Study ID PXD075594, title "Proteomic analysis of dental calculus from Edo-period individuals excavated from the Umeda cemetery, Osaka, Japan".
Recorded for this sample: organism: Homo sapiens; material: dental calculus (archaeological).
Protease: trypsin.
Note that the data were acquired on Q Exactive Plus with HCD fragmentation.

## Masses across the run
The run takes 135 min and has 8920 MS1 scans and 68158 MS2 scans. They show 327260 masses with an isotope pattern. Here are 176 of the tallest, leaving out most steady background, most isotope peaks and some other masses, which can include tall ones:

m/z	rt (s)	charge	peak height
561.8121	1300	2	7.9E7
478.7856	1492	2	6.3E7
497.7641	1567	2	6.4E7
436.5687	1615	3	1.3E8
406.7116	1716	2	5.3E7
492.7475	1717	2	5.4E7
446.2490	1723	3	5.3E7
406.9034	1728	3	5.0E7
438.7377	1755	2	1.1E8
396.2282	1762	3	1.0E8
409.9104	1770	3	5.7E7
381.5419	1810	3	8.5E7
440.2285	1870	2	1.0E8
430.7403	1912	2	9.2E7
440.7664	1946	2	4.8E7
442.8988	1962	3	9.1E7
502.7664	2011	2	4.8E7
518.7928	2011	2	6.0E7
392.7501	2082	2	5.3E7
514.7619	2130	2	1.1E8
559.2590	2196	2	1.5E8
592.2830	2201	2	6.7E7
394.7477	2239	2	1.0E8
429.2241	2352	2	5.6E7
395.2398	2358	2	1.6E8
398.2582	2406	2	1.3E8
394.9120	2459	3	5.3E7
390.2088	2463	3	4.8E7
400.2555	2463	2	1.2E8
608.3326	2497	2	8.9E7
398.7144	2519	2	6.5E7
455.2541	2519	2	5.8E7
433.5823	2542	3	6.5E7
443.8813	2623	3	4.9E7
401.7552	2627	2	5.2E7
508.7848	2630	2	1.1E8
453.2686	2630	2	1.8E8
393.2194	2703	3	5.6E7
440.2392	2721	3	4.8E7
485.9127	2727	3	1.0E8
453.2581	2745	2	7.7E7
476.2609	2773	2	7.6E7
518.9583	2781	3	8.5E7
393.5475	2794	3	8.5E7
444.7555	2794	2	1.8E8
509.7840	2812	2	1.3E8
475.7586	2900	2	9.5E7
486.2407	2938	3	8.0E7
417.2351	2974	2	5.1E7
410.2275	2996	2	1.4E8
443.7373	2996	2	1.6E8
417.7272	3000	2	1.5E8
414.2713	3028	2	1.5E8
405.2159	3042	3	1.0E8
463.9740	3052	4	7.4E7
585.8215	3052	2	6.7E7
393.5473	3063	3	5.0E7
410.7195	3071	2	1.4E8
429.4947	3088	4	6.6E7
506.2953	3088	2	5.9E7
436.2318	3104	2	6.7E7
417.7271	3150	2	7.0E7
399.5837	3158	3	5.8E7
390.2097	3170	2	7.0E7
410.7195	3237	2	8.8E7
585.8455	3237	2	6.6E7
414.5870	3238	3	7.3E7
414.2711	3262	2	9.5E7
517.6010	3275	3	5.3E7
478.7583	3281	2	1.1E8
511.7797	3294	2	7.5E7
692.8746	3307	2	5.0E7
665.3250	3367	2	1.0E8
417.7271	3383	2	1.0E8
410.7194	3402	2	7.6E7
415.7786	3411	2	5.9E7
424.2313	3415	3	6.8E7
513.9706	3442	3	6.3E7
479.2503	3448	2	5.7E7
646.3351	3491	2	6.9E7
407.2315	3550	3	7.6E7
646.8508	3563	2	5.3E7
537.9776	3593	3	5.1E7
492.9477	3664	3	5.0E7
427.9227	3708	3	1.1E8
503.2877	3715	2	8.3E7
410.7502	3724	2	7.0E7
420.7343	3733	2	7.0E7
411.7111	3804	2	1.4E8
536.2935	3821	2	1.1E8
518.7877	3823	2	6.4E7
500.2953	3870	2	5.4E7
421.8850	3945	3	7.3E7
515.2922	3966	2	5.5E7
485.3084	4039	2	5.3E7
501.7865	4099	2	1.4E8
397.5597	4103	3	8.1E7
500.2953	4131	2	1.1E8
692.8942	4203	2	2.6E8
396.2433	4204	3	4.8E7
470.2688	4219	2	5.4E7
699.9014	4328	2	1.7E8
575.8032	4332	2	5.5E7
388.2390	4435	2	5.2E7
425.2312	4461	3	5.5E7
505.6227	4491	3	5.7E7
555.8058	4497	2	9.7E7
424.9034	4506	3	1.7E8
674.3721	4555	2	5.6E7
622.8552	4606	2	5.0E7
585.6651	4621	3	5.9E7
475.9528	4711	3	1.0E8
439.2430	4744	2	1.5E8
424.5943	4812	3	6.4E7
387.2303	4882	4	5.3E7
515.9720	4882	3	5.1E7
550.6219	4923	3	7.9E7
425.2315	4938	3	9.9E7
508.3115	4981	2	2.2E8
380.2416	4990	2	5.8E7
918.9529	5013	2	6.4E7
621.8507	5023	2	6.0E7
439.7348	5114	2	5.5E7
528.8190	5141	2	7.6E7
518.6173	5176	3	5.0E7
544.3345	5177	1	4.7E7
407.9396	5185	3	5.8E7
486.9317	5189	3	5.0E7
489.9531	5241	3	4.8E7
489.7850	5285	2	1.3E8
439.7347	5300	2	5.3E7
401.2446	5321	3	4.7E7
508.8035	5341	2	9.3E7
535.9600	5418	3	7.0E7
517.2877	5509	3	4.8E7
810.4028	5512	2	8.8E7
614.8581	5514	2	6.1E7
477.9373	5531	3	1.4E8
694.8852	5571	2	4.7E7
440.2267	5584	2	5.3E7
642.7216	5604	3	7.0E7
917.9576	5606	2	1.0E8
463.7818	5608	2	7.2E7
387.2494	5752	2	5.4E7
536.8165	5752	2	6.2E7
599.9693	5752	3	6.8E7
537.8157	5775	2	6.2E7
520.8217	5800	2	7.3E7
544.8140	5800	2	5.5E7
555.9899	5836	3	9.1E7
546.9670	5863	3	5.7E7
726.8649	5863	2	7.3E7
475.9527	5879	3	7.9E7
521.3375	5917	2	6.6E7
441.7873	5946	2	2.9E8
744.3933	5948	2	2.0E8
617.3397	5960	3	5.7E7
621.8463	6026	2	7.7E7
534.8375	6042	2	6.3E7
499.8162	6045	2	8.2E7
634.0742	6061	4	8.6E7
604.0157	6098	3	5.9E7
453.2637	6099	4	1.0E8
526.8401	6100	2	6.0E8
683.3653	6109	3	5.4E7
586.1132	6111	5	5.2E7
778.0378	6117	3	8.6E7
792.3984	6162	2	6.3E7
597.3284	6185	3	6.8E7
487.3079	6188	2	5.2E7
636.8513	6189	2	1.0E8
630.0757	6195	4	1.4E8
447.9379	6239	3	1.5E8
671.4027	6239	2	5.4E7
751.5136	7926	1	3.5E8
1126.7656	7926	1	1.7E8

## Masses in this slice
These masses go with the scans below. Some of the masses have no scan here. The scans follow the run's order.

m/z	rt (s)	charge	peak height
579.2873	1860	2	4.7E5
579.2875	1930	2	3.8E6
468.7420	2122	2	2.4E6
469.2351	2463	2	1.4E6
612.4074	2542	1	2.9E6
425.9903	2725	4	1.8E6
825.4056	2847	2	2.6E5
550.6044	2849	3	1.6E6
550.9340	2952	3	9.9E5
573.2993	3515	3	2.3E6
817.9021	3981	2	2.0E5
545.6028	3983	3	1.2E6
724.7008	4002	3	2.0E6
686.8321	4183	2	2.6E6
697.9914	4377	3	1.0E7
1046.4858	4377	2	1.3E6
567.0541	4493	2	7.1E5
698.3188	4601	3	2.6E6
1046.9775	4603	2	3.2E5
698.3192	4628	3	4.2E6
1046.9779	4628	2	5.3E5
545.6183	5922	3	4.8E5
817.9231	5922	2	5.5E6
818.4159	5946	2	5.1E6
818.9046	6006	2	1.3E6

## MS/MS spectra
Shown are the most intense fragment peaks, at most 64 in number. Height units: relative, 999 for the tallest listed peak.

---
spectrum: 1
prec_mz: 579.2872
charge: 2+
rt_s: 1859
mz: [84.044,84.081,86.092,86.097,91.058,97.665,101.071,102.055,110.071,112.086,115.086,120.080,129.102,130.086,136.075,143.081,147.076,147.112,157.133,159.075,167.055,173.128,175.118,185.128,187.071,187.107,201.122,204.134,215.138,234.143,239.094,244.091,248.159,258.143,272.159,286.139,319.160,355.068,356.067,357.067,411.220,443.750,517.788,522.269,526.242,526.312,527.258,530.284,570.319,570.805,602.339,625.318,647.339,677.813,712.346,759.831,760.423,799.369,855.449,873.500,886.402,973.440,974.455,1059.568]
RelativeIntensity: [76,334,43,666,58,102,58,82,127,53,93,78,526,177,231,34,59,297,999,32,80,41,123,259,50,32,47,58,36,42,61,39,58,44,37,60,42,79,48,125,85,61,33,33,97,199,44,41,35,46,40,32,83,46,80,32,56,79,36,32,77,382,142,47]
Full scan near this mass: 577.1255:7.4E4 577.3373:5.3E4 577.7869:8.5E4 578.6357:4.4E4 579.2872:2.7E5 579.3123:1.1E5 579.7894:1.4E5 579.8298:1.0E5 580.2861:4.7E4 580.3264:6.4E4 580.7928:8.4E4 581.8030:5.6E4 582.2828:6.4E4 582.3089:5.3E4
Annotated peaks: y1 +K at 147.112, y2 +T at 248.159, y3 +Y at 411.220, y4 +D at 526.242, y5 +V at 625.318, y6 +S at 712.346, y7 +S at 799.369, y8 +S at 886.402, y9 +S at 973.440, b2 +AI at 185.128, b3 +S at 272.159, y1-H2O at 129.102, y1-NH3 at 130.086, a2 at 157.133, internal IS-CO at 173.128, internal SV at 187.107, internal IS at 201.122, immonium K-NH3 at 84.081, immonium L/I at 86.097, immonium Y at 136.075
Potential peptides:
#1 AISSSSVDYTK (99%)

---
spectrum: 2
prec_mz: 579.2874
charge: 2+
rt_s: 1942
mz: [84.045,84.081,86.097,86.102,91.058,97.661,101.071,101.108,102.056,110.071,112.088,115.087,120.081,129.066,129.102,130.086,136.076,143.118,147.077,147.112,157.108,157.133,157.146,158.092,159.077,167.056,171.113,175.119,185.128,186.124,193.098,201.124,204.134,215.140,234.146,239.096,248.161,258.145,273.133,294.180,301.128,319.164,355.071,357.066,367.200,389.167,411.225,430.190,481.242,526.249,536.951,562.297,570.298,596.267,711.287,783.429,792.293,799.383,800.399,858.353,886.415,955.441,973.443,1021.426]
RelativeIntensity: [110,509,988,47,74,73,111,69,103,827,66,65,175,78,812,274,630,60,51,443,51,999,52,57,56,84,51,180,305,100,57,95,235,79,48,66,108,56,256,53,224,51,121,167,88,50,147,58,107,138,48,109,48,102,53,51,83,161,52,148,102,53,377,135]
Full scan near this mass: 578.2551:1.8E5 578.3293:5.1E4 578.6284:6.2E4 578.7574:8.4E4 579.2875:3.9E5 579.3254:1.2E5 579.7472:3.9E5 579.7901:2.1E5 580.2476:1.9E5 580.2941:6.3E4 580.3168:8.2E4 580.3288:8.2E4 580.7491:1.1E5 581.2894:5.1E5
The same precursor as scan 1. The peaks in common include that scan's b2, y1, y2, y3, y4, y7, y8 and y9.
Annotated peaks: y1 +K at 147.112, y2 +T at 248.161, y3 +Y at 411.225, y4 +D at 526.249, y7 +SSV at 799.383, y8 +S at 886.415, y9 +S at 973.443, b2 +AI at 185.128, y1-H2O at 129.102, y1-NH3 at 130.086, y9-H2O at 955.441, a2 at 157.133, internal IS at 201.124, internal SSVD at 389.167, immonium K-NH3 at 84.081, immonium L/I at 86.097, immonium K at 101.108, immonium Y at 136.076
Potential peptides:
#1 AISSSSVDYTK (99%)

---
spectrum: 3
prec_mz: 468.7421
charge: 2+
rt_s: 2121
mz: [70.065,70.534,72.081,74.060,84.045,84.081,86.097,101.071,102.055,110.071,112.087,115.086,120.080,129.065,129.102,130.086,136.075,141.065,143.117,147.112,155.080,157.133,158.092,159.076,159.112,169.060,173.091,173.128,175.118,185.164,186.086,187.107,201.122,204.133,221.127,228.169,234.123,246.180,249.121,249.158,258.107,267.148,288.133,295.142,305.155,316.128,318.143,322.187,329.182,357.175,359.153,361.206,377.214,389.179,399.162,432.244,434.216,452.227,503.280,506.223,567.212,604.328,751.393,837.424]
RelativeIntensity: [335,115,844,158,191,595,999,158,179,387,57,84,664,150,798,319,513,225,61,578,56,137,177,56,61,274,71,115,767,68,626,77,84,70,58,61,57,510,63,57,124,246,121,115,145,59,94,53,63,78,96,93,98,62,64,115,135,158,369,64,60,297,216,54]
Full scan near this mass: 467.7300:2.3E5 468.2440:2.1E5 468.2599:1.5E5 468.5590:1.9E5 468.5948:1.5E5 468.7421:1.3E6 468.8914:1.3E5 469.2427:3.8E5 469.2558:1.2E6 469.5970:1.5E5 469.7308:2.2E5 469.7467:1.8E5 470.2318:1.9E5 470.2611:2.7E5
Annotated peaks: y1 +K at 147.112, y2 +V at 246.180, y3 +D at 361.206, y4 +A at 432.244, y5 +A at 503.280, y6 +T at 604.328, y7 +F at 751.393, b2 +AN at 186.086, y1-H2O at 129.102, y1-NH3 at 130.086, y2-H2O at 228.169, b2-NH3 at 169.060, b3-NH3 at 316.128, a2 at 158.092, a3 at 305.155, internal AAD at 258.107, internal AADV at 357.175, internal TAAD at 359.153, immonium V at 72.081, immonium T at 74.060, immonium K-NH3 at 84.081, immonium F at 120.080
Potential peptides:
#1 ANFTAADVK (99%)

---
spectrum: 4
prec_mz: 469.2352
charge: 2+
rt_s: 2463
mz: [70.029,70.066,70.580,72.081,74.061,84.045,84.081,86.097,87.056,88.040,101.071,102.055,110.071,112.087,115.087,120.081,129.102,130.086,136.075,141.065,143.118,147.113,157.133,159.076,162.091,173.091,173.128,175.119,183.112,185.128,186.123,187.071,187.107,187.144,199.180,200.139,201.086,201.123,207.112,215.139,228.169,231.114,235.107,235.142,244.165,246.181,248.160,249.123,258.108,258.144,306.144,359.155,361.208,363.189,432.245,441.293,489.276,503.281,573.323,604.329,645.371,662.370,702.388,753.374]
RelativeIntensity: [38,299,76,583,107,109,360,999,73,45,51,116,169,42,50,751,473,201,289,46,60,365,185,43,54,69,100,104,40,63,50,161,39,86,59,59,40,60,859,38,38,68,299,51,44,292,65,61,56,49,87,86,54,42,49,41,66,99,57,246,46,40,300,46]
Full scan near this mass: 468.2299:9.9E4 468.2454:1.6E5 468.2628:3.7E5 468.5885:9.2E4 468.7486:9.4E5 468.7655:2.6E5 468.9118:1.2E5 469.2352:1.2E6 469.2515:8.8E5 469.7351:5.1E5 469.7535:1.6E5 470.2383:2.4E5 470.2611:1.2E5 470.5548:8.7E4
Against scan 3, this peptide measures about 0.99 Da heavier. Shared peaks include that scan's y1, y2, y3, y4, y5 and y6. Moved by the same mass: scan 3's b2 to 187.071.
Annotated peaks: y1 +K at 147.113, y2 +V at 246.181, y3 +D at 361.208, y4 +A at 432.245, y5 +A at 503.281, y6 +T at 604.329, b2 +AN[Deamidated] at 187.071, y1-H2O at 129.102, y1-NH3 at 130.086, y2-H2O at 228.169, a2 at 159.076, a3 at 306.144, internal AAD at 258.108, internal TAAD at 359.155, immonium V at 72.081, immonium T at 74.061, immonium K-NH3 at 84.081, immonium D at 88.040, immonium F at 120.081
Potential peptides:
#1 AN[Deamidated]FTAADVK (99%)

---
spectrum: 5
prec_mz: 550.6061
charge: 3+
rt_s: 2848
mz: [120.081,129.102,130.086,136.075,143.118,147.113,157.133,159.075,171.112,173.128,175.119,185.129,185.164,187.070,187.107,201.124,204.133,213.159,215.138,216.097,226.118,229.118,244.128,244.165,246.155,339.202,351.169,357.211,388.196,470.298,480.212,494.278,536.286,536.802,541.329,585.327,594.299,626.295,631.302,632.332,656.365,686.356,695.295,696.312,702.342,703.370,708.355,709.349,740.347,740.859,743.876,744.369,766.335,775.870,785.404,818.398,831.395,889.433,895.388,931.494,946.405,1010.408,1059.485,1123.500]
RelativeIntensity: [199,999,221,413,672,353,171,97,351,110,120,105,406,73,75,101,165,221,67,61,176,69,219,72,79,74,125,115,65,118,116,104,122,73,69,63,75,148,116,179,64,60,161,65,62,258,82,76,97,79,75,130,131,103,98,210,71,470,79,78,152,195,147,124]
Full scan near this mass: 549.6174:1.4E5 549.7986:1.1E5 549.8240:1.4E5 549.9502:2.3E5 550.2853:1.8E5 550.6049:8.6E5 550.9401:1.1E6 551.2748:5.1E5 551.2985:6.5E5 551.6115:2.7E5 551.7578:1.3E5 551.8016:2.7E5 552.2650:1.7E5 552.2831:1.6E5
Annotated peaks: y1 +K at 147.113, y2 +G at 204.133, y3 +M[Oxidation] at 351.169, y4 +E at 480.212, y6 +SQ at 695.295, y7 +A at 766.335, y8 +E at 895.388, y9 +N[Deamidated] at 1010.408, y10 +L at 1123.500, y11²⁺ +K at 626.295, y13²⁺ +LD at 740.347, y14²⁺ +A at 775.870, b2 +VA at 171.112, y1-H2O at 129.102, y1-NH3 at 130.086, y2-NH3 at 187.107, y6-CH4SO at 631.302, y7-CH4SO at 702.342, y9-CH4SO at 946.405, y11-CH4SO²⁺ at 594.299, y13-CH4SO²⁺ at 708.355, y14-CH4SO²⁺ at 743.876, a2 at 143.118, internal LDK at 357.211, internal LDKL at 470.298
Potential peptides:
#1 VALDKLN[Deamidated]EASQEM[Oxidation]GK (99%)

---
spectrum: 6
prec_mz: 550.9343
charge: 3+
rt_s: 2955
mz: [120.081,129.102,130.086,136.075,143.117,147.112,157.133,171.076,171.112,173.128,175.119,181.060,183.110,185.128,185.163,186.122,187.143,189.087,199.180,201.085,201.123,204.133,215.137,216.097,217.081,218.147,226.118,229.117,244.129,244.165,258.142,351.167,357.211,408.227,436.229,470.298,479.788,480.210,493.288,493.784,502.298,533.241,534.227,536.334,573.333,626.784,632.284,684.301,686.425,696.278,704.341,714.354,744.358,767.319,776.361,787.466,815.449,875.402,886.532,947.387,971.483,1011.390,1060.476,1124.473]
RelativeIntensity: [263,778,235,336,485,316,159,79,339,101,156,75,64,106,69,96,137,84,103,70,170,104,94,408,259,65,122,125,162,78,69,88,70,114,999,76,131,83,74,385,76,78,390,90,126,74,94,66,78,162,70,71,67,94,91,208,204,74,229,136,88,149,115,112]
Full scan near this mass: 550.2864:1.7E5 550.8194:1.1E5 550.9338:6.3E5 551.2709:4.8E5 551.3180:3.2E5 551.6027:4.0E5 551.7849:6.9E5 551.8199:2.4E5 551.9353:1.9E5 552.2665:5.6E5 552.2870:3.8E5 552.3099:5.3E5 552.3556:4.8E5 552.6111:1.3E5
Against scan 5, this peptide measures about 0.98 Da heavier. The peaks in common include scan 5's b2, y1, y2, y3 and y4. Shifted by that mass, divided by the ion's charge: scan 5's y6 to 696.278, y7 to 767.319, y9 to 1011.390, y10 to 1124.473, y11²⁺ to 626.784.
Annotated peaks: y1 +K at 147.112, y2 +G at 204.133, y3 +M[Oxidation] at 351.167, y4 +E at 480.210, y6 +SQ[Deamidated] at 696.278, y7 +A at 767.319, y9 +N[Deamidated]E at 1011.390, y10 +L at 1124.473, y11²⁺ +K at 626.784, y12²⁺ +D at 684.301, y14²⁺ +AL at 776.361, b2 +VA at 171.112, y1-H2O at 129.102, y1-NH3 at 130.086, y2-H2O at 186.122, y6-CH4SO at 632.284, y9-CH4SO at 947.387, y10-CH4SO at 1060.476, y14-CH4SO²⁺ at 744.358, a2 at 143.117, internal LDK at 357.211, internal LDKL at 470.298
Potential peptides:
#1 VALDKLN[Deamidated]EASQ[Deamidated]EM[Oxidation]GK (98%)

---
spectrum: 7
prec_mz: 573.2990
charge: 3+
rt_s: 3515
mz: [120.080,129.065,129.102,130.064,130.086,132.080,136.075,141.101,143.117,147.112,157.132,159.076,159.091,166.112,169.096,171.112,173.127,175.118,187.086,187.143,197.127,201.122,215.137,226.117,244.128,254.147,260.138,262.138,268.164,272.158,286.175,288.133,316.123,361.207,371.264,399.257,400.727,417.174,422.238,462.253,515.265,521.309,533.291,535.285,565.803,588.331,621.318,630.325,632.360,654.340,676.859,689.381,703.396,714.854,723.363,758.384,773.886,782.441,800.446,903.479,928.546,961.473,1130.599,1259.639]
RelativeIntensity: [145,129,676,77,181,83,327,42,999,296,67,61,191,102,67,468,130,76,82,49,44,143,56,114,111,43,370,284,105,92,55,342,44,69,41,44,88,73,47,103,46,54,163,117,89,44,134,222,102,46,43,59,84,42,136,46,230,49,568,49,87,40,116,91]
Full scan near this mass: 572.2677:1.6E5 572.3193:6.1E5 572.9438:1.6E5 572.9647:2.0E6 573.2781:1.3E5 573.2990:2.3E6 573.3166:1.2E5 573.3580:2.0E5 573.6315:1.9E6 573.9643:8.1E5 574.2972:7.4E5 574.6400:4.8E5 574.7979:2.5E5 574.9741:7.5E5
Annotated peaks: no ion series assigned
Potential peptides: no confident match

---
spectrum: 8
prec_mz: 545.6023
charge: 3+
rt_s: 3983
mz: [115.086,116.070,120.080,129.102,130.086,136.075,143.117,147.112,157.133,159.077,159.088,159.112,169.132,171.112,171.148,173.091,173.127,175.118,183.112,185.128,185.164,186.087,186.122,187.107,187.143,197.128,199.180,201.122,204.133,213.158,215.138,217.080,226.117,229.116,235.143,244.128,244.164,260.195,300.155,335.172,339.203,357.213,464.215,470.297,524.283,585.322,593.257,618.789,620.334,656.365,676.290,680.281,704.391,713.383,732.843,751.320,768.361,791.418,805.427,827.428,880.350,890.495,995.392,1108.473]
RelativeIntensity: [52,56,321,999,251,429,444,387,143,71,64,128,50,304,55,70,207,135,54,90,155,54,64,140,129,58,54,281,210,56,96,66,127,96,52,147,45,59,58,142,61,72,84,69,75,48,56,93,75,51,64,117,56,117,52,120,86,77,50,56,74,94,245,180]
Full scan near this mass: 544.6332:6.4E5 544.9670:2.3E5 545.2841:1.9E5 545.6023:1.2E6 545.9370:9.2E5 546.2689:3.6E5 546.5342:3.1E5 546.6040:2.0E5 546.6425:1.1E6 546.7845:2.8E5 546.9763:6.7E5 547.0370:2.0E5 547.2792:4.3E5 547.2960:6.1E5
Relative to scan 5, this peptide measures about 15.01 Da lighter. The peaks in common include that scan's b2, y1 and y2. Moved by the same mass, divided by the ion's charge: scan 5's y6 to 680.281, y7 to 751.320, y9 to 995.392, y10 to 1108.473, y11²⁺ to 618.789.
Annotated peaks: y1 +K at 147.112, y2 +G at 204.133, y3 +M at 335.172, y4 +E at 464.215, y5 +Q[Deamidated] at 593.257, y6 +S at 680.281, y7 +A at 751.320, y9 +N[Deamidated]E at 995.392, y10 +L at 1108.473, y11²⁺ +K at 618.789, y13²⁺ +LD at 732.843, y14²⁺ +A at 768.361, b2 +VA at 171.112, y1-H2O at 129.102, y1-NH3 at 130.086, y2-H2O at 186.122, y2-NH3 at 187.107, a2 at 143.117, internal ALD at 300.155, internal LDK at 357.213, internal LDKL at 470.297
Potential peptides:
#1 VALDKLN[Deamidated]EASQ[Deamidated]EMGK (98%)

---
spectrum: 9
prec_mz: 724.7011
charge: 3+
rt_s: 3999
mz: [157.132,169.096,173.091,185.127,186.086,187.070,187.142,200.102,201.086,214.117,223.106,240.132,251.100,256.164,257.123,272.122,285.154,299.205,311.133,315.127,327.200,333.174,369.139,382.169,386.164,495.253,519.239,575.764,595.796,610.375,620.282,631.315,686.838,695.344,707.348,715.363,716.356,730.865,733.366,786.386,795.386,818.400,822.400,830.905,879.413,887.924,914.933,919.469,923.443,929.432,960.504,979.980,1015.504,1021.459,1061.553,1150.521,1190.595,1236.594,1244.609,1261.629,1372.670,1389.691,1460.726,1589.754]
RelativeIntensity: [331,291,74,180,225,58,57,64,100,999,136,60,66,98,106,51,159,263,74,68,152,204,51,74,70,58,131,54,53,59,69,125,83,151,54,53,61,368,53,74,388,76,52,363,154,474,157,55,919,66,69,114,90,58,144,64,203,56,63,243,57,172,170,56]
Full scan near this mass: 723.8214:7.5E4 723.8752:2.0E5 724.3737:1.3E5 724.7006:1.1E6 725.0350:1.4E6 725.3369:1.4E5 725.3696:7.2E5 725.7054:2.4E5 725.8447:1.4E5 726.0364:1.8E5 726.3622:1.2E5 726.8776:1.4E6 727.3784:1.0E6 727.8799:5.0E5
Annotated peaks: y3 +GEK at 333.174, y5 +GE at 519.239, y6 +T at 620.282, y7 +L at 733.366, y9 +AR at 960.504, y10 +T at 1061.553, y11 +E at 1190.595, y11²⁺ at 595.796, y12 +A at 1261.629, y12²⁺ at 631.315, y13 +Q at 1389.691, y13²⁺ at 695.344, y14 +A at 1460.726, y14²⁺ at 730.865, y15 +E at 1589.754, y15²⁺ at 795.386, y16²⁺ +A at 830.905, y17²⁺ +N at 887.924, y18²⁺ +A at 923.443, y19²⁺ +I at 979.980, y20²⁺ +A at 1015.504, b3 +AAA at 214.117, b4 +I at 327.200, y7-H2O at 715.363, y12-NH3 at 1244.609, y13-NH3 at 1372.670, y13-NH3²⁺ at 686.838, y15-H2O²⁺ at 786.386, y17-NH3²⁺ at 879.413, y18-NH3²⁺ at 914.933, b6-NH3 at 495.253, a4 at 299.205, internal AI-CO at 157.132, internal TA at 173.091, internal AI at 185.127, internal AN at 186.086, internal GE at 187.070, internal AQ at 200.102, internal AE at 201.086, internal AAI at 256.164, internal ANA at 257.123, internal AEA at 272.122, internal NAE at 315.127, internal ANAE at 386.164
Potential peptides:
#1 AAAIANAEAQAETARLTGEGEK (99%)

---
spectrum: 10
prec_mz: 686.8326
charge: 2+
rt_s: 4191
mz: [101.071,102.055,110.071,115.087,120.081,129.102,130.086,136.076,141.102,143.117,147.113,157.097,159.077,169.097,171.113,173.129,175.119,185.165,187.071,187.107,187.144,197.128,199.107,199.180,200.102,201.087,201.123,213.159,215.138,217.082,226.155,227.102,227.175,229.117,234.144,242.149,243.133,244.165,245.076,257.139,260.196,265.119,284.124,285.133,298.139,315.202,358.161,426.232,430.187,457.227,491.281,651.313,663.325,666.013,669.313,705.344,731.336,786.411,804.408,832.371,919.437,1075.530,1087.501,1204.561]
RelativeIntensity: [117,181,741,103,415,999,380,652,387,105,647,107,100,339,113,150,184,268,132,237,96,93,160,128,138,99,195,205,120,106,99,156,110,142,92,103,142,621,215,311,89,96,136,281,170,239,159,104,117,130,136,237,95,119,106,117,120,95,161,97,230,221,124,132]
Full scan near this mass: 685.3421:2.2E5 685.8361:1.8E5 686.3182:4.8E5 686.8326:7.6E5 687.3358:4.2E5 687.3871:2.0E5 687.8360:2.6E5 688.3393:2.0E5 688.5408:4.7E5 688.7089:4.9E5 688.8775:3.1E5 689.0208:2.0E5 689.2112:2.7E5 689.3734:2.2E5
Annotated peaks: y1 +K at 147.113, y2 +P at 244.165, y3 +A at 315.202, y6 +C[Carbamidomethyl]MV at 705.344, y7 +V at 804.408, y8 +D at 919.437, y10 +GV at 1075.530, y11 +E at 1204.561, y12²⁺ +P at 651.313, b2 +AP at 169.097, b3 +E at 298.139, y1-H2O at 129.102, y1-NH3 at 130.086, y2-H2O at 226.155, a2 at 141.102, internal PEG at 284.124, immonium E at 102.055
Potential peptides:
#1 APEGVDVC[Carbamidomethyl]MVAPK (99%)

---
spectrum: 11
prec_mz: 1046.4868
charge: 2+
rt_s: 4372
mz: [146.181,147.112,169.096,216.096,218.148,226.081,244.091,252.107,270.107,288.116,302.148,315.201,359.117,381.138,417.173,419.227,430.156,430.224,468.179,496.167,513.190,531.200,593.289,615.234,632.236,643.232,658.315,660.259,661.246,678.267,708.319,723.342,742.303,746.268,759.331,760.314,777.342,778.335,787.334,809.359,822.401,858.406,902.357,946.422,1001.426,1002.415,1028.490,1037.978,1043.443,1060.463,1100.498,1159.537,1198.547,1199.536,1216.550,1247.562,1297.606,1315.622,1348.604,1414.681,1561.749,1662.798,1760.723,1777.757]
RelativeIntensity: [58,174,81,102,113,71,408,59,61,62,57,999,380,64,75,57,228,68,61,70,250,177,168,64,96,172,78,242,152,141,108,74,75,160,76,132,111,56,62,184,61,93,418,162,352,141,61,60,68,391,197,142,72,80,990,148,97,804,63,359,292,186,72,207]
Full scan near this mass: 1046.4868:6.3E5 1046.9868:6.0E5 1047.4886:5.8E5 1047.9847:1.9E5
Annotated peaks: y1 +K at 147.112, y2 +A at 218.148, y3 +P at 315.201, y4 +D at 430.224, y5 +Y at 593.289, y6 +D at 708.319, y7 +T at 809.359, y8 +H at 946.422, y9 +N at 1060.463, y10 +V at 1159.537, y11 +G at 1216.550, y12 +V at 1315.622, y12²⁺ at 658.315, y13 +V at 1414.681, y14 +F at 1561.749, y15 +T at 1662.798, b2 +NE at 244.091, b3 +D at 359.117, b4 +A at 430.156, b5 +T at 531.200, b6 +F at 678.267, b7 +V at 777.342, b16 at 1777.757, y9-NH3 at 1043.443, y11-H2O at 1198.547, y11-NH3 at 1199.536, y12-H2O at 1297.606, b2-H2O at 226.081, b5-H2O at 513.190, b6-H2O at 660.259, b6-NH3 at 661.246, b7-H2O at 759.331, b7-NH3 at 760.314, b8-H2O at 858.406, b16-NH3 at 1760.723, a2 at 216.096, precursor-NH3²⁺ at 1037.978, internal PA at 169.096, internal NH at 252.107, internal DAT-H2O at 270.107, internal DAT at 288.116, internal ATFV at 419.227, internal NHTD at 468.179
Potential peptides:
#1 NEDATFVVGVNHTDYDPAK (99%)

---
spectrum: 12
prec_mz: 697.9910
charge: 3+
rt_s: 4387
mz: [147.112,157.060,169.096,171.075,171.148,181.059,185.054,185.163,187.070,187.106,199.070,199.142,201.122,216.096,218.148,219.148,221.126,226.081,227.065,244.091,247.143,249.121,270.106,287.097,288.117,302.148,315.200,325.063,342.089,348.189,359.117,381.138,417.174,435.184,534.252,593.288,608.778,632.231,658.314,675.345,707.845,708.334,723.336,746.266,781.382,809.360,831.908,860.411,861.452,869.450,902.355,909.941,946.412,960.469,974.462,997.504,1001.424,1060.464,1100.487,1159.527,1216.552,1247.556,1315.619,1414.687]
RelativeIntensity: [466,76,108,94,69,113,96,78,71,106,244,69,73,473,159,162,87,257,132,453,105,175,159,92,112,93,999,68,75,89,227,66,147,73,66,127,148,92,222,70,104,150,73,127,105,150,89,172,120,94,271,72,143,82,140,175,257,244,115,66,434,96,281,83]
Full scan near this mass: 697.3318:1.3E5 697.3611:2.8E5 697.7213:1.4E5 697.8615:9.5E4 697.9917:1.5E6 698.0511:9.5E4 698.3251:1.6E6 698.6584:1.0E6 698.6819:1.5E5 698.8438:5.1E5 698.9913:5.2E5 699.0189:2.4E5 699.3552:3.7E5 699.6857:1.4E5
The same neutral mass as scan 11, in a different charge state and at about the same time. The peaks in common include that scan's y7, y8, y9, y10, y11, y12, y12²⁺ and y13.
Annotated peaks: y1 +K at 147.112, y2 +A at 218.148, y3 +P at 315.200, y5 +YD at 593.288, y7 +TD at 809.360, y8 +H at 946.412, y9 +N at 1060.464, y10 +V at 1159.527, y11 +G at 1216.552, y11²⁺ at 608.778, y12 +V at 1315.619, y12²⁺ at 658.314, y13 +V at 1414.687, y13²⁺ at 707.845, y14²⁺ +F at 781.382, y15²⁺ +T at 831.908, b2 +NE at 244.091, b3 +D at 359.117, y2-NH3 at 201.122, b2-H2O at 226.081, b2-NH3 at 227.065, b3-NH3 at 342.089, a2 at 216.096, internal PA at 169.096, internal VV-CO at 171.148, internal DA at 187.070, internal VV at 199.142, internal FV-CO at 219.148, internal TF-CO at 221.126, internal FV at 247.143, internal TF at 249.121, internal DAT-H2O at 270.106, internal DAT at 288.117, internal TFV at 348.189, internal DATF at 435.184
Potential peptides:
#1 NEDATFVVGVNHTDYDPAK (99%)

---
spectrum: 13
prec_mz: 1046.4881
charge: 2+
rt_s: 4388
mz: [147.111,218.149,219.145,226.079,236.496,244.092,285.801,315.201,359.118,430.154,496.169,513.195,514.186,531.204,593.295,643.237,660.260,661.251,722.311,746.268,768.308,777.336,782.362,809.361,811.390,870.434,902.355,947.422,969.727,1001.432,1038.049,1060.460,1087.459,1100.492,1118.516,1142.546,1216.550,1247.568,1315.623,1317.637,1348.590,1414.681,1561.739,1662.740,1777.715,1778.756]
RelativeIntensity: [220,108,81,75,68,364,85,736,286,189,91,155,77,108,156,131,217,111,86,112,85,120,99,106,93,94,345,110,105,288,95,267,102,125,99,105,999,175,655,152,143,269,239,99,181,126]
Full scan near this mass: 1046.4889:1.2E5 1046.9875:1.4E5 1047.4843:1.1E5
Same precursor as scan 11 and at about the same time. Recurring here: scan 11's y3, y5, y7, y9, y11, y12, y13 and y14.
Annotated peaks: y1 +K at 147.111, y2 +A at 218.149, y3 +P at 315.201, y5 +YD at 593.295, y7 +TD at 809.361, y9 +NH at 1060.460, y11 +GV at 1216.550, y12 +V at 1315.623, y13 +V at 1414.681, y14 +F at 1561.739, b2 +NE at 244.092, b3 +D at 359.118, b4 +A at 430.154, b5 +T at 531.204, b7 +FV at 777.336, b15 at 1662.740, b2-H2O at 226.079, b5-H2O at 513.195, b6-H2O at 660.260, b6-NH3 at 661.251
Potential peptides:
#1 NEDATFVVGVNHTDYDPAK (99%)

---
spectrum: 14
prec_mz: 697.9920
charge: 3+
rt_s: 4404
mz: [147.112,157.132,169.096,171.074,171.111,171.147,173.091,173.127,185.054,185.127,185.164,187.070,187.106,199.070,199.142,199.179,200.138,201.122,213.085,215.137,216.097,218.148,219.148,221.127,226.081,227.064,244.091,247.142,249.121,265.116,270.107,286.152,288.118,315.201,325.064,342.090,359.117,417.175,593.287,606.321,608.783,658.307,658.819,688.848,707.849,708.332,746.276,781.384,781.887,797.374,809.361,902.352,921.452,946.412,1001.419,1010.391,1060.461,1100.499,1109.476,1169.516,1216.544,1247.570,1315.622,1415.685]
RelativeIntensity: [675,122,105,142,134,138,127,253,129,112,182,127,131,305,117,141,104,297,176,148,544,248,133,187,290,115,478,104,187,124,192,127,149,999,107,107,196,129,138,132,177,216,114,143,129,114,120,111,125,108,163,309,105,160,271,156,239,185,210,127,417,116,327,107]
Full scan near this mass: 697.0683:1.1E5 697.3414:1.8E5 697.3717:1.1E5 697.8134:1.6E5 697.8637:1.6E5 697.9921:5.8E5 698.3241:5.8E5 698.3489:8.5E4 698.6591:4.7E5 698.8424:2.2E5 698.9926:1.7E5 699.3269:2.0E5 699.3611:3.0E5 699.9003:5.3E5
The same precursor as scan 12 and at about the same time. Recurring here: that scan's y8, y9, y11, y11²⁺, y12, y12²⁺, y13²⁺ and y14²⁺.
Annotated peaks: y1 +K at 147.112, y2 +A at 218.148, y3 +P at 315.201, y5 +YD at 593.287, y7 +TD at 809.361, y8 +H at 946.412, y9 +N at 1060.461, y11 +GV at 1216.544, y11²⁺ at 608.783, y12 +V at 1315.622, y12²⁺ at 658.307, y13²⁺ +V at 707.849, y14²⁺ +F at 781.384, b2 +NE at 244.091, b3 +D at 359.117, y2-H2O at 200.138, y2-NH3 at 201.122, b2-H2O at 226.081, b2-NH3 at 227.064, b3-NH3 at 342.090, a2 at 216.097, internal PA at 169.096, internal VV-CO at 171.147, internal AT at 173.091, internal DA at 187.070, internal VV at 199.142, internal DP at 213.085, internal FV-CO at 219.148, internal TF-CO at 221.127, internal FV at 247.142, internal TF at 249.121, internal DAT-H2O at 270.107, internal DAT at 288.118, y14²⁺ isotope at 781.887
Potential peptides:
#1 NEDATFVVGVNHTDYDPAK (99%)

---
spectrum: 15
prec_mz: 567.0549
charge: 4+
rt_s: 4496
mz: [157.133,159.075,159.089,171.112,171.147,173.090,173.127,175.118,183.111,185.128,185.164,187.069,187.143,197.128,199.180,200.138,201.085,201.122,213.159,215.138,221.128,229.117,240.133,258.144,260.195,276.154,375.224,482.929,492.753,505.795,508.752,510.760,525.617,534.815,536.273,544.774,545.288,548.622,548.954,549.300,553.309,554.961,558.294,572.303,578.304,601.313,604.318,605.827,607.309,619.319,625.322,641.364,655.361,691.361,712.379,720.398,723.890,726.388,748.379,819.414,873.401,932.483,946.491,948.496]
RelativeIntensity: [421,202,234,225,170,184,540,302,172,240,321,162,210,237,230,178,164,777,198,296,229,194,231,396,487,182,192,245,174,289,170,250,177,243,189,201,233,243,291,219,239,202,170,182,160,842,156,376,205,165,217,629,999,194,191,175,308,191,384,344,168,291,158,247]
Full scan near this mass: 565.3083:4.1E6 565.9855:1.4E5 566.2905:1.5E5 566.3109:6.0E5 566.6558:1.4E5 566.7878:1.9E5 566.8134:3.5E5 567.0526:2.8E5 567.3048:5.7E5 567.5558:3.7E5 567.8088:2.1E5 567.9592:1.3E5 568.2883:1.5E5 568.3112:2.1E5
Annotated peaks: y2 +EK at 276.154, y3 +V at 375.224, y6 +ASA at 604.318, y7 +S at 691.361, y8 +G at 748.379, y9 +A at 819.414, b2 +LA at 185.128, b9²⁺ at 505.795, b11²⁺ +EA at 605.827, b12²⁺ +V at 655.361, b13²⁺ +H at 723.890, b13³⁺ at 482.929, b15³⁺ +AG at 525.617, b17³⁺ +SA at 578.304, b18³⁺ +S at 607.309, y2-H2O at 258.144, y13-H2O²⁺ at 619.319, a2 at 157.133
Potential peptides:
#1 LADLGRRIDEAVHAGSASAVEK (99%)

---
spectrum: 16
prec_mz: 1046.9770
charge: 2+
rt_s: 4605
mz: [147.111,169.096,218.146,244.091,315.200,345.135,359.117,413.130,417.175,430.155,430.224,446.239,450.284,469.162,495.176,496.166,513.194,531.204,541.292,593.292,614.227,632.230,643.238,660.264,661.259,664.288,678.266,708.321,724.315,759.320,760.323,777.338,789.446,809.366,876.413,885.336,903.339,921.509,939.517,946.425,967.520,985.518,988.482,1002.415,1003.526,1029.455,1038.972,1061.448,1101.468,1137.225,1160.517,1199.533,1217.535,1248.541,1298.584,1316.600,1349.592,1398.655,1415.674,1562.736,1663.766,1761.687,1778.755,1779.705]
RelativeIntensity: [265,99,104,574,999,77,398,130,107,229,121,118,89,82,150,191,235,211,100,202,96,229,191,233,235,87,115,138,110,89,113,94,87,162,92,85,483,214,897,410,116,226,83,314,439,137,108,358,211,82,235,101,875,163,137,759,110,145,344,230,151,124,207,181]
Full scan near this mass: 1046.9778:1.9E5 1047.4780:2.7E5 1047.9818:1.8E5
Against scan 13, the neutral mass is about 0.98 Da heavier. Recurring here: that scan's b4, b5, b7, y1, y2, y3, y5 and y7. Moved by the same mass: scan 13's y9 to 1061.448, y11 to 1217.535, y12 to 1316.600, y13 to 1415.674, y14 to 1562.736.
Annotated peaks: y1 +K at 147.111, y2 +A at 218.146, y3 +P at 315.200, y4 +D at 430.224, y5 +Y at 593.292, y6 +D at 708.321, y7 +T at 809.366, y8 +H at 946.425, y9 +N[Deamidated] at 1061.448, y10 +V at 1160.517, y11 +G at 1217.535, y12 +V at 1316.600, y13 +V at 1415.674, y14 +F at 1562.736, y15 +T at 1663.766, b2 +NE at 244.091, b3 +D at 359.117, b4 +A at 430.155, b5 +T at 531.204, b6 +F at 678.266, b7 +V at 777.338, b8 +V at 876.413, b16 at 1778.755, y11-H2O at 1199.533, y12-H2O at 1298.584, y13-NH3 at 1398.655, b4-NH3 at 413.130, b5-H2O at 513.194, b6-H2O at 660.264, b7-H2O at 759.320, b7-NH3 at 760.323, b16-NH3 at 1761.687, internal PA at 169.096, internal N[Deamidated]HTD at 469.162
Potential peptides:
#1 NEDATFVVGVN[Deamidated]HTDYDPAK (99%)

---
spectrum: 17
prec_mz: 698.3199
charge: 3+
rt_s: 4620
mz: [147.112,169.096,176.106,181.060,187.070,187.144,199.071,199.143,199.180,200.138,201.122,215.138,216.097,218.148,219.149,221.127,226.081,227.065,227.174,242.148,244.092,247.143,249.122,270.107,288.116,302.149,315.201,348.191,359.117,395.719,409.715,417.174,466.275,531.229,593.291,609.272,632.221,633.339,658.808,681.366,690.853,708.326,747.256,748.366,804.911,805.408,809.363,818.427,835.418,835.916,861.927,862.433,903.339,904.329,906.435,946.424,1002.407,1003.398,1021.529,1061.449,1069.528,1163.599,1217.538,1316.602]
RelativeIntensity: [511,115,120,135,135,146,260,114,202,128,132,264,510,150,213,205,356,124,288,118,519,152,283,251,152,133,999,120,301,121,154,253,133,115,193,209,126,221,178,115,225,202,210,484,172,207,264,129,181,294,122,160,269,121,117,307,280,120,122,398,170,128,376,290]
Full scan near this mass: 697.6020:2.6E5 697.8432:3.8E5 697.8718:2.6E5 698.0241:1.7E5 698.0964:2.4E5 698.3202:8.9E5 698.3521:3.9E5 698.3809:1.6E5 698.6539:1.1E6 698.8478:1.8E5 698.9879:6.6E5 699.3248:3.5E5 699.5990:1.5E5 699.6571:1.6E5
The same neutral mass as scan 16, in a different charge state and at about the same time. Shared peaks include scan 16's y2, y3, y5, y7, y8, y9, y11 and y12.
Annotated peaks: y1 +K at 147.112, y2 +A at 218.148, y3 +P at 315.201, y5 +YD at 593.291, y7 +TD at 809.363, y8 +H at 946.424, y9 +N[Deamidated] at 1061.449, y9²⁺ at 531.229, y11 +GV at 1217.538, y11²⁺ at 609.272, y12 +V at 1316.602, y12²⁺ at 658.808, b2 +NE at 244.092, b3 +D at 359.117, y2-H2O at 200.138, y2-NH3 at 201.122, b2-H2O at 226.081, b2-NH3 at 227.065, a2 at 216.097, internal PA at 169.096, internal DA at 187.070, internal VV at 199.143, internal FV-CO at 219.149, internal TF-CO at 221.127, internal FV at 247.143, internal TF at 249.122, internal DAT-H2O at 270.107, internal DAT at 288.116, internal TFV at 348.191
Potential peptides:
#1 NEDATFVVGVN[Deamidated]HTDYDPAK (99%)

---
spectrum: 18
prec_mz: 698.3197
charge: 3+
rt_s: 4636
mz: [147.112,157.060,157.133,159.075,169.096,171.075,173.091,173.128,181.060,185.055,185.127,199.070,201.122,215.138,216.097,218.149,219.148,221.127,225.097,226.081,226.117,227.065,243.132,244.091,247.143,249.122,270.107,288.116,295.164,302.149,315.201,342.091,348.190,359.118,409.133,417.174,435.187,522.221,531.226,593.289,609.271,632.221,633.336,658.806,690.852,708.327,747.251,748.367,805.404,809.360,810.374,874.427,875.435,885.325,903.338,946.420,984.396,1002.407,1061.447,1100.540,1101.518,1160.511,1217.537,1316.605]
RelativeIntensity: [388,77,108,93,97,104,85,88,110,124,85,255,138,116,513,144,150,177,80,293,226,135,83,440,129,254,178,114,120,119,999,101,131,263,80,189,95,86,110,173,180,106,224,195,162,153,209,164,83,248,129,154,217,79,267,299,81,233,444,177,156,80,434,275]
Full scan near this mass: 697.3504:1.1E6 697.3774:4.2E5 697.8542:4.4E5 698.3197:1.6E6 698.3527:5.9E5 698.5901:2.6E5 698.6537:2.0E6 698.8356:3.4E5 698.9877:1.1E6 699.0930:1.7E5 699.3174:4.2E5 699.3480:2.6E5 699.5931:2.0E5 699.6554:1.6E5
Same precursor as scan 17 and at about the same time. Shared peaks include scan 17's y7, y8, y9, y9²⁺, y11, y11²⁺, y12 and y12²⁺.
Annotated peaks: y1 +K at 147.112, y2 +A at 218.149, y3 +P at 315.201, y5 +YD at 593.289, y7 +TD at 809.360, y8 +H at 946.420, y9 +N[Deamidated] at 1061.447, y9²⁺ at 531.226, y10 +V at 1160.511, y11 +G at 1217.537, y11²⁺ at 609.271, y12 +V at 1316.605, y12²⁺ at 658.806, b2 +NE at 244.091, b3 +D at 359.118, y2-NH3 at 201.122, y9-H2O²⁺ at 522.221, b2-H2O at 226.081, b2-NH3 at 227.065, b3-NH3 at 342.091, a2 at 216.097, internal PA at 169.096, internal AT at 173.091, internal FV-CO at 219.148, internal TF-CO at 221.127, internal FV at 247.143, internal TF at 249.122, internal DAT-H2O at 270.107, internal DAT at 288.116, internal TFV at 348.190, internal DATF at 435.187
Potential peptides:
#1 NEDATFVVGVN[Deamidated]HTDYDPAK (99%)

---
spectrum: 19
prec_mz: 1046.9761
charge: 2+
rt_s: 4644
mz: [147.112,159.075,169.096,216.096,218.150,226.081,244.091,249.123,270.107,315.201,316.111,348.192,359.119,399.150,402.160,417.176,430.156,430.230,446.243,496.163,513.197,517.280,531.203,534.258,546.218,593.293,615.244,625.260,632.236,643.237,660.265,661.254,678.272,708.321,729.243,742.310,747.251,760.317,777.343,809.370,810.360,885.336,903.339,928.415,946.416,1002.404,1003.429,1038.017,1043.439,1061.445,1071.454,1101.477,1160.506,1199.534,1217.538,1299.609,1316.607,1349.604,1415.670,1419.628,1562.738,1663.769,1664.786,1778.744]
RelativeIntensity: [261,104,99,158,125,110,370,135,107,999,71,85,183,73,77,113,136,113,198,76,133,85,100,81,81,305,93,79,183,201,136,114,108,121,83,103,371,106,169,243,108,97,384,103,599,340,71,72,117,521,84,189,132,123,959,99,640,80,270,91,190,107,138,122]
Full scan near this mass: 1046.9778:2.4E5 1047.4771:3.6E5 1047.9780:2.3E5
The same neutral mass as scan 17, at another charge and at about the same time. Shared peaks include that scan's y2, y3, y5, y7, y8, y9, y11 and y12.
Annotated peaks: y1 +K at 147.112, y2 +A at 218.150, y3 +P at 315.201, y4 +D at 430.230, y5 +Y at 593.293, y6 +D at 708.321, y7 +T at 809.370, y8 +H at 946.416, y9 +N[Deamidated] at 1061.445, y10 +V at 1160.506, y11 +G at 1217.538, y12 +V at 1316.607, y13 +V at 1415.670, y14 +F at 1562.738, y15 +T at 1663.769, b2 +NE at 244.091, b3 +D at 359.119, b4 +A at 430.156, b5 +T at 531.203, b6 +F at 678.272, b7 +V at 777.343, b16 at 1778.744, y8-H2O at 928.415, y9-H2O at 1043.439, y11-H2O at 1199.534, b2-H2O at 226.081, b5-H2O at 513.197, b6-H2O at 660.265, b6-NH3 at 661.254, b7-NH3 at 760.317, b14-NH3²⁺ at 742.310, a2 at 216.096, a4 at 402.160, internal PA at 169.096, internal TF at 249.123, internal EDA at 316.111, internal TFV at 348.192, y15 isotope at 1664.786
Potential peptides:
#1 NEDATFVVGVN[Deamidated]HTDYDPAK (99%)

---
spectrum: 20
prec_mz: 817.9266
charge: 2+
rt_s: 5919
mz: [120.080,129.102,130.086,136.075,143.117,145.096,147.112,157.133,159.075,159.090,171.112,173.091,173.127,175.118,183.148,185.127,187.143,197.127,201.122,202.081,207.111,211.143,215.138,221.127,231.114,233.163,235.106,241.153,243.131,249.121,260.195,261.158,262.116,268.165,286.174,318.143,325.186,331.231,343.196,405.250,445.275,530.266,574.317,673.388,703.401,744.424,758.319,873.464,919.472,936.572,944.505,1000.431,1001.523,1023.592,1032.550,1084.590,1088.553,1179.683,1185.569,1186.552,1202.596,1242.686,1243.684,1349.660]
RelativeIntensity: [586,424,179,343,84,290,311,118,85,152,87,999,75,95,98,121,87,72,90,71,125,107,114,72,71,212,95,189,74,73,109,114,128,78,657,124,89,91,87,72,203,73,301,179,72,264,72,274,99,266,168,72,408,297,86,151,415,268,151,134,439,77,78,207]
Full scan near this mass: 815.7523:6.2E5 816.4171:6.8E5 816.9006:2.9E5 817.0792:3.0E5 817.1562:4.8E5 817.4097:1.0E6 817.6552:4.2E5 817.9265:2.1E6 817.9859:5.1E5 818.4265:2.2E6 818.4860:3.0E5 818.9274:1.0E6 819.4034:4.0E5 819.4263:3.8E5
Annotated peaks: y1 +K at 147.112, y2 +I at 260.195, y3 +A at 331.231, y4 +N at 445.275, y5 +E at 574.317, y6 +V at 673.388, y7 +A at 744.424, y8 +E at 873.464, y9 +A at 944.505, y10 +G at 1001.523, y11 +S at 1088.553, y12 +N at 1202.596, y13 +F at 1349.660, b2 +TA at 173.091, b3 +L at 286.174, y1-H2O at 129.102, y1-NH3 at 130.086, y12-NH3 at 1185.569, b3-H2O at 268.165, a2 at 145.096, internal AV-CO at 143.117, internal AL-CO at 157.133, internal AV at 171.112, internal AL at 185.127, internal NS at 202.081, internal LF-CO at 233.163, internal LF at 261.158, internal FN at 262.116, immonium F at 120.080
Potential peptides:
#1 TALFNSGAEAVENAIK (99%)

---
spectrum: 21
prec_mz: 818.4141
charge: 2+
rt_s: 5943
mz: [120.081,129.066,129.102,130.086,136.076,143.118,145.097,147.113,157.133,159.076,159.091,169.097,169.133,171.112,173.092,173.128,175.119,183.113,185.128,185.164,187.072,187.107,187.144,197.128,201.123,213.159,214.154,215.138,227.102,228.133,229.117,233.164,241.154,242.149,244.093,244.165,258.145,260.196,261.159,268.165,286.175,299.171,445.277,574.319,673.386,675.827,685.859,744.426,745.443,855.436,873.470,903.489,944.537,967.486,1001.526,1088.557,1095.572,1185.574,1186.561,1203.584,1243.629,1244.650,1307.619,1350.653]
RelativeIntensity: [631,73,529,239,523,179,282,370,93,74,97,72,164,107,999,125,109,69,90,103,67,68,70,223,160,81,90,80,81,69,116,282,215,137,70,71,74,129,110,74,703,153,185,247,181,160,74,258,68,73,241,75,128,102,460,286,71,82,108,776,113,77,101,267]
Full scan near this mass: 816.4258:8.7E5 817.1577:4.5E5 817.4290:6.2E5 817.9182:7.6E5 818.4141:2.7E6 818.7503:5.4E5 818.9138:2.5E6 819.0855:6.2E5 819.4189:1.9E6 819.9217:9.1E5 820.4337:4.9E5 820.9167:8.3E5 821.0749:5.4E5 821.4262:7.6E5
Compared with scan 20, the neutral mass is about 0.97 Da heavier. The peaks in common include scan 20's y2, y4, y5, y6, y7, y8, y10 and y11. Shifted by that mass: that scan's y12 to 1203.584, y13 to 1350.653.
Annotated peaks: y1 +K at 147.113, y2 +I at 260.196, y4 +NA at 445.277, y5 +E at 574.319, y6 +V at 673.386, y7 +A at 744.426, y8 +E at 873.470, y10 +GA at 1001.526, y11 +S at 1088.557, y12 +N[Deamidated] at 1203.584, y13 +F at 1350.653, y13²⁺ at 675.827, b2 +TA at 173.092, b3 +L at 286.175, y1-H2O at 129.102, y1-NH3 at 130.086, y12-H2O at 1185.574, y12-NH3 at 1186.561, b3-H2O at 268.165, a2 at 145.097, internal GA at 129.066, internal AV-CO at 143.118, internal AL-CO at 157.133, internal AV at 171.112, internal AL at 185.128, internal VE-CO at 201.123, internal VE at 229.117, internal LF-CO at 233.164, internal EN at 244.093, internal LF at 261.159, internal NAI at 299.171, immonium F at 120.081
Potential peptides:
#1 TALFN[Deamidated]SGAEAVENAIK (99%)

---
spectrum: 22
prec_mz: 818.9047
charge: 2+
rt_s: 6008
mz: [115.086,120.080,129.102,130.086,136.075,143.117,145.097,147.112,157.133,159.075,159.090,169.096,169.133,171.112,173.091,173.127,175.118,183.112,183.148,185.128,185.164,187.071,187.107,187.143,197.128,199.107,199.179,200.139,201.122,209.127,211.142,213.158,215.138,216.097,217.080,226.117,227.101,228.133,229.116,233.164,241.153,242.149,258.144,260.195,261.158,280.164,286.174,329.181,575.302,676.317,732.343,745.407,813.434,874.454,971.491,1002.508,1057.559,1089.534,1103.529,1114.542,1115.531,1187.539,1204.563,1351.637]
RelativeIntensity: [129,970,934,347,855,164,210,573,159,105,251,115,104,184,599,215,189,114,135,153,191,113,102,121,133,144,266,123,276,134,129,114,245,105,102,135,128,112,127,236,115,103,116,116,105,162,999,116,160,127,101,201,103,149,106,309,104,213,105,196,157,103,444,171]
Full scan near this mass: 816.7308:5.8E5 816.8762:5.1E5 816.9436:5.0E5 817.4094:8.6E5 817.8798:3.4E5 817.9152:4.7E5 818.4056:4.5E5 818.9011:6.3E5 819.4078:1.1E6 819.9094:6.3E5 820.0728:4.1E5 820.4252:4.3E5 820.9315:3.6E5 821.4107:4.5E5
Against scan 21, the neutral mass is about 0.98 Da heavier. Recurring here: that scan's b2, b3, y1 and y2. Shifted by that mass: scan 21's y5 to 575.302, y7 to 745.407, y8 to 874.454, y10 to 1002.508, y11 to 1089.534.
Annotated peaks: y1 +K at 147.112, y2 +I at 260.195, y5 +EN[Deamidated]A at 575.302, y7 +AV at 745.407, y8 +E at 874.454, y10 +GA at 1002.508, y11 +S at 1089.534, y12 +N[Deamidated] at 1204.563, y13 +F at 1351.637, y13²⁺ at 676.317, b2 +TA at 173.091, b3 +L at 286.174, y1-H2O at 129.102, y1-NH3 at 130.086, y12-NH3 at 1187.539, a2 at 145.097, internal AV-CO at 143.117, internal AL-CO at 157.133, internal N[Deamidated]A-CO at 159.075, internal AV at 171.112, internal AL at 185.128, internal N[Deamidated]A at 187.071, internal VE-CO at 201.122, internal SGA at 216.097, internal VE at 229.116, internal LF-CO at 233.164, internal LF at 261.158, immonium F at 120.080
Potential peptides:
#1 TALFN[Deamidated]SGAEAVEN[Deamidated]AIK (99%)

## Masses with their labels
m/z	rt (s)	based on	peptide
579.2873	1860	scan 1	AISSSSVDYTK
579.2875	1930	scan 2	AISSSSVDYTK
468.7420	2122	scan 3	ANFTAADVK
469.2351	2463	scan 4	AN[Deamidated]FTAADVK
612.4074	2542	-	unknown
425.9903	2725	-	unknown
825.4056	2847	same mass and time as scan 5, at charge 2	VALDKLN[Deamidated]EASQEM[Oxidation]GK
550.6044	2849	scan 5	VALDKLN[Deamidated]EASQEM[Oxidation]GK
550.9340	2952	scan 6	VALDKLN[Deamidated]EASQ[Deamidated]EM[Oxidation]GK
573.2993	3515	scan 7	unknown
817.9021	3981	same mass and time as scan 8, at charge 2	VALDKLN[Deamidated]EASQ[Deamidated]EMGK
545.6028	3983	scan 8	VALDKLN[Deamidated]EASQ[Deamidated]EMGK
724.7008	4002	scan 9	AAAIANAEAQAETARLTGEGEK
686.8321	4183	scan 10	APEGVDVC[Carbamidomethyl]MVAPK
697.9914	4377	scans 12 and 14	NEDATFVVGVNHTDYDPAK
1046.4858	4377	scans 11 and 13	NEDATFVVGVNHTDYDPAK
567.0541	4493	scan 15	LADLGRRIDEAVHAGSASAVEK
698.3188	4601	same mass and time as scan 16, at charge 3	NEDATFVVGVN[Deamidated]HTDYDPAK
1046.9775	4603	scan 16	NEDATFVVGVN[Deamidated]HTDYDPAK
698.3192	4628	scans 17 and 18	NEDATFVVGVN[Deamidated]HTDYDPAK
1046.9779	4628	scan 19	NEDATFVVGVN[Deamidated]HTDYDPAK
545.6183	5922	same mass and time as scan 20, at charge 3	TALFNSGAEAVENAIK
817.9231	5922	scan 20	TALFNSGAEAVENAIK
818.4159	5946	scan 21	TALFN[Deamidated]SGAEAVENAIK
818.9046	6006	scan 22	TALFN[Deamidated]SGAEAVEN[Deamidated]AIK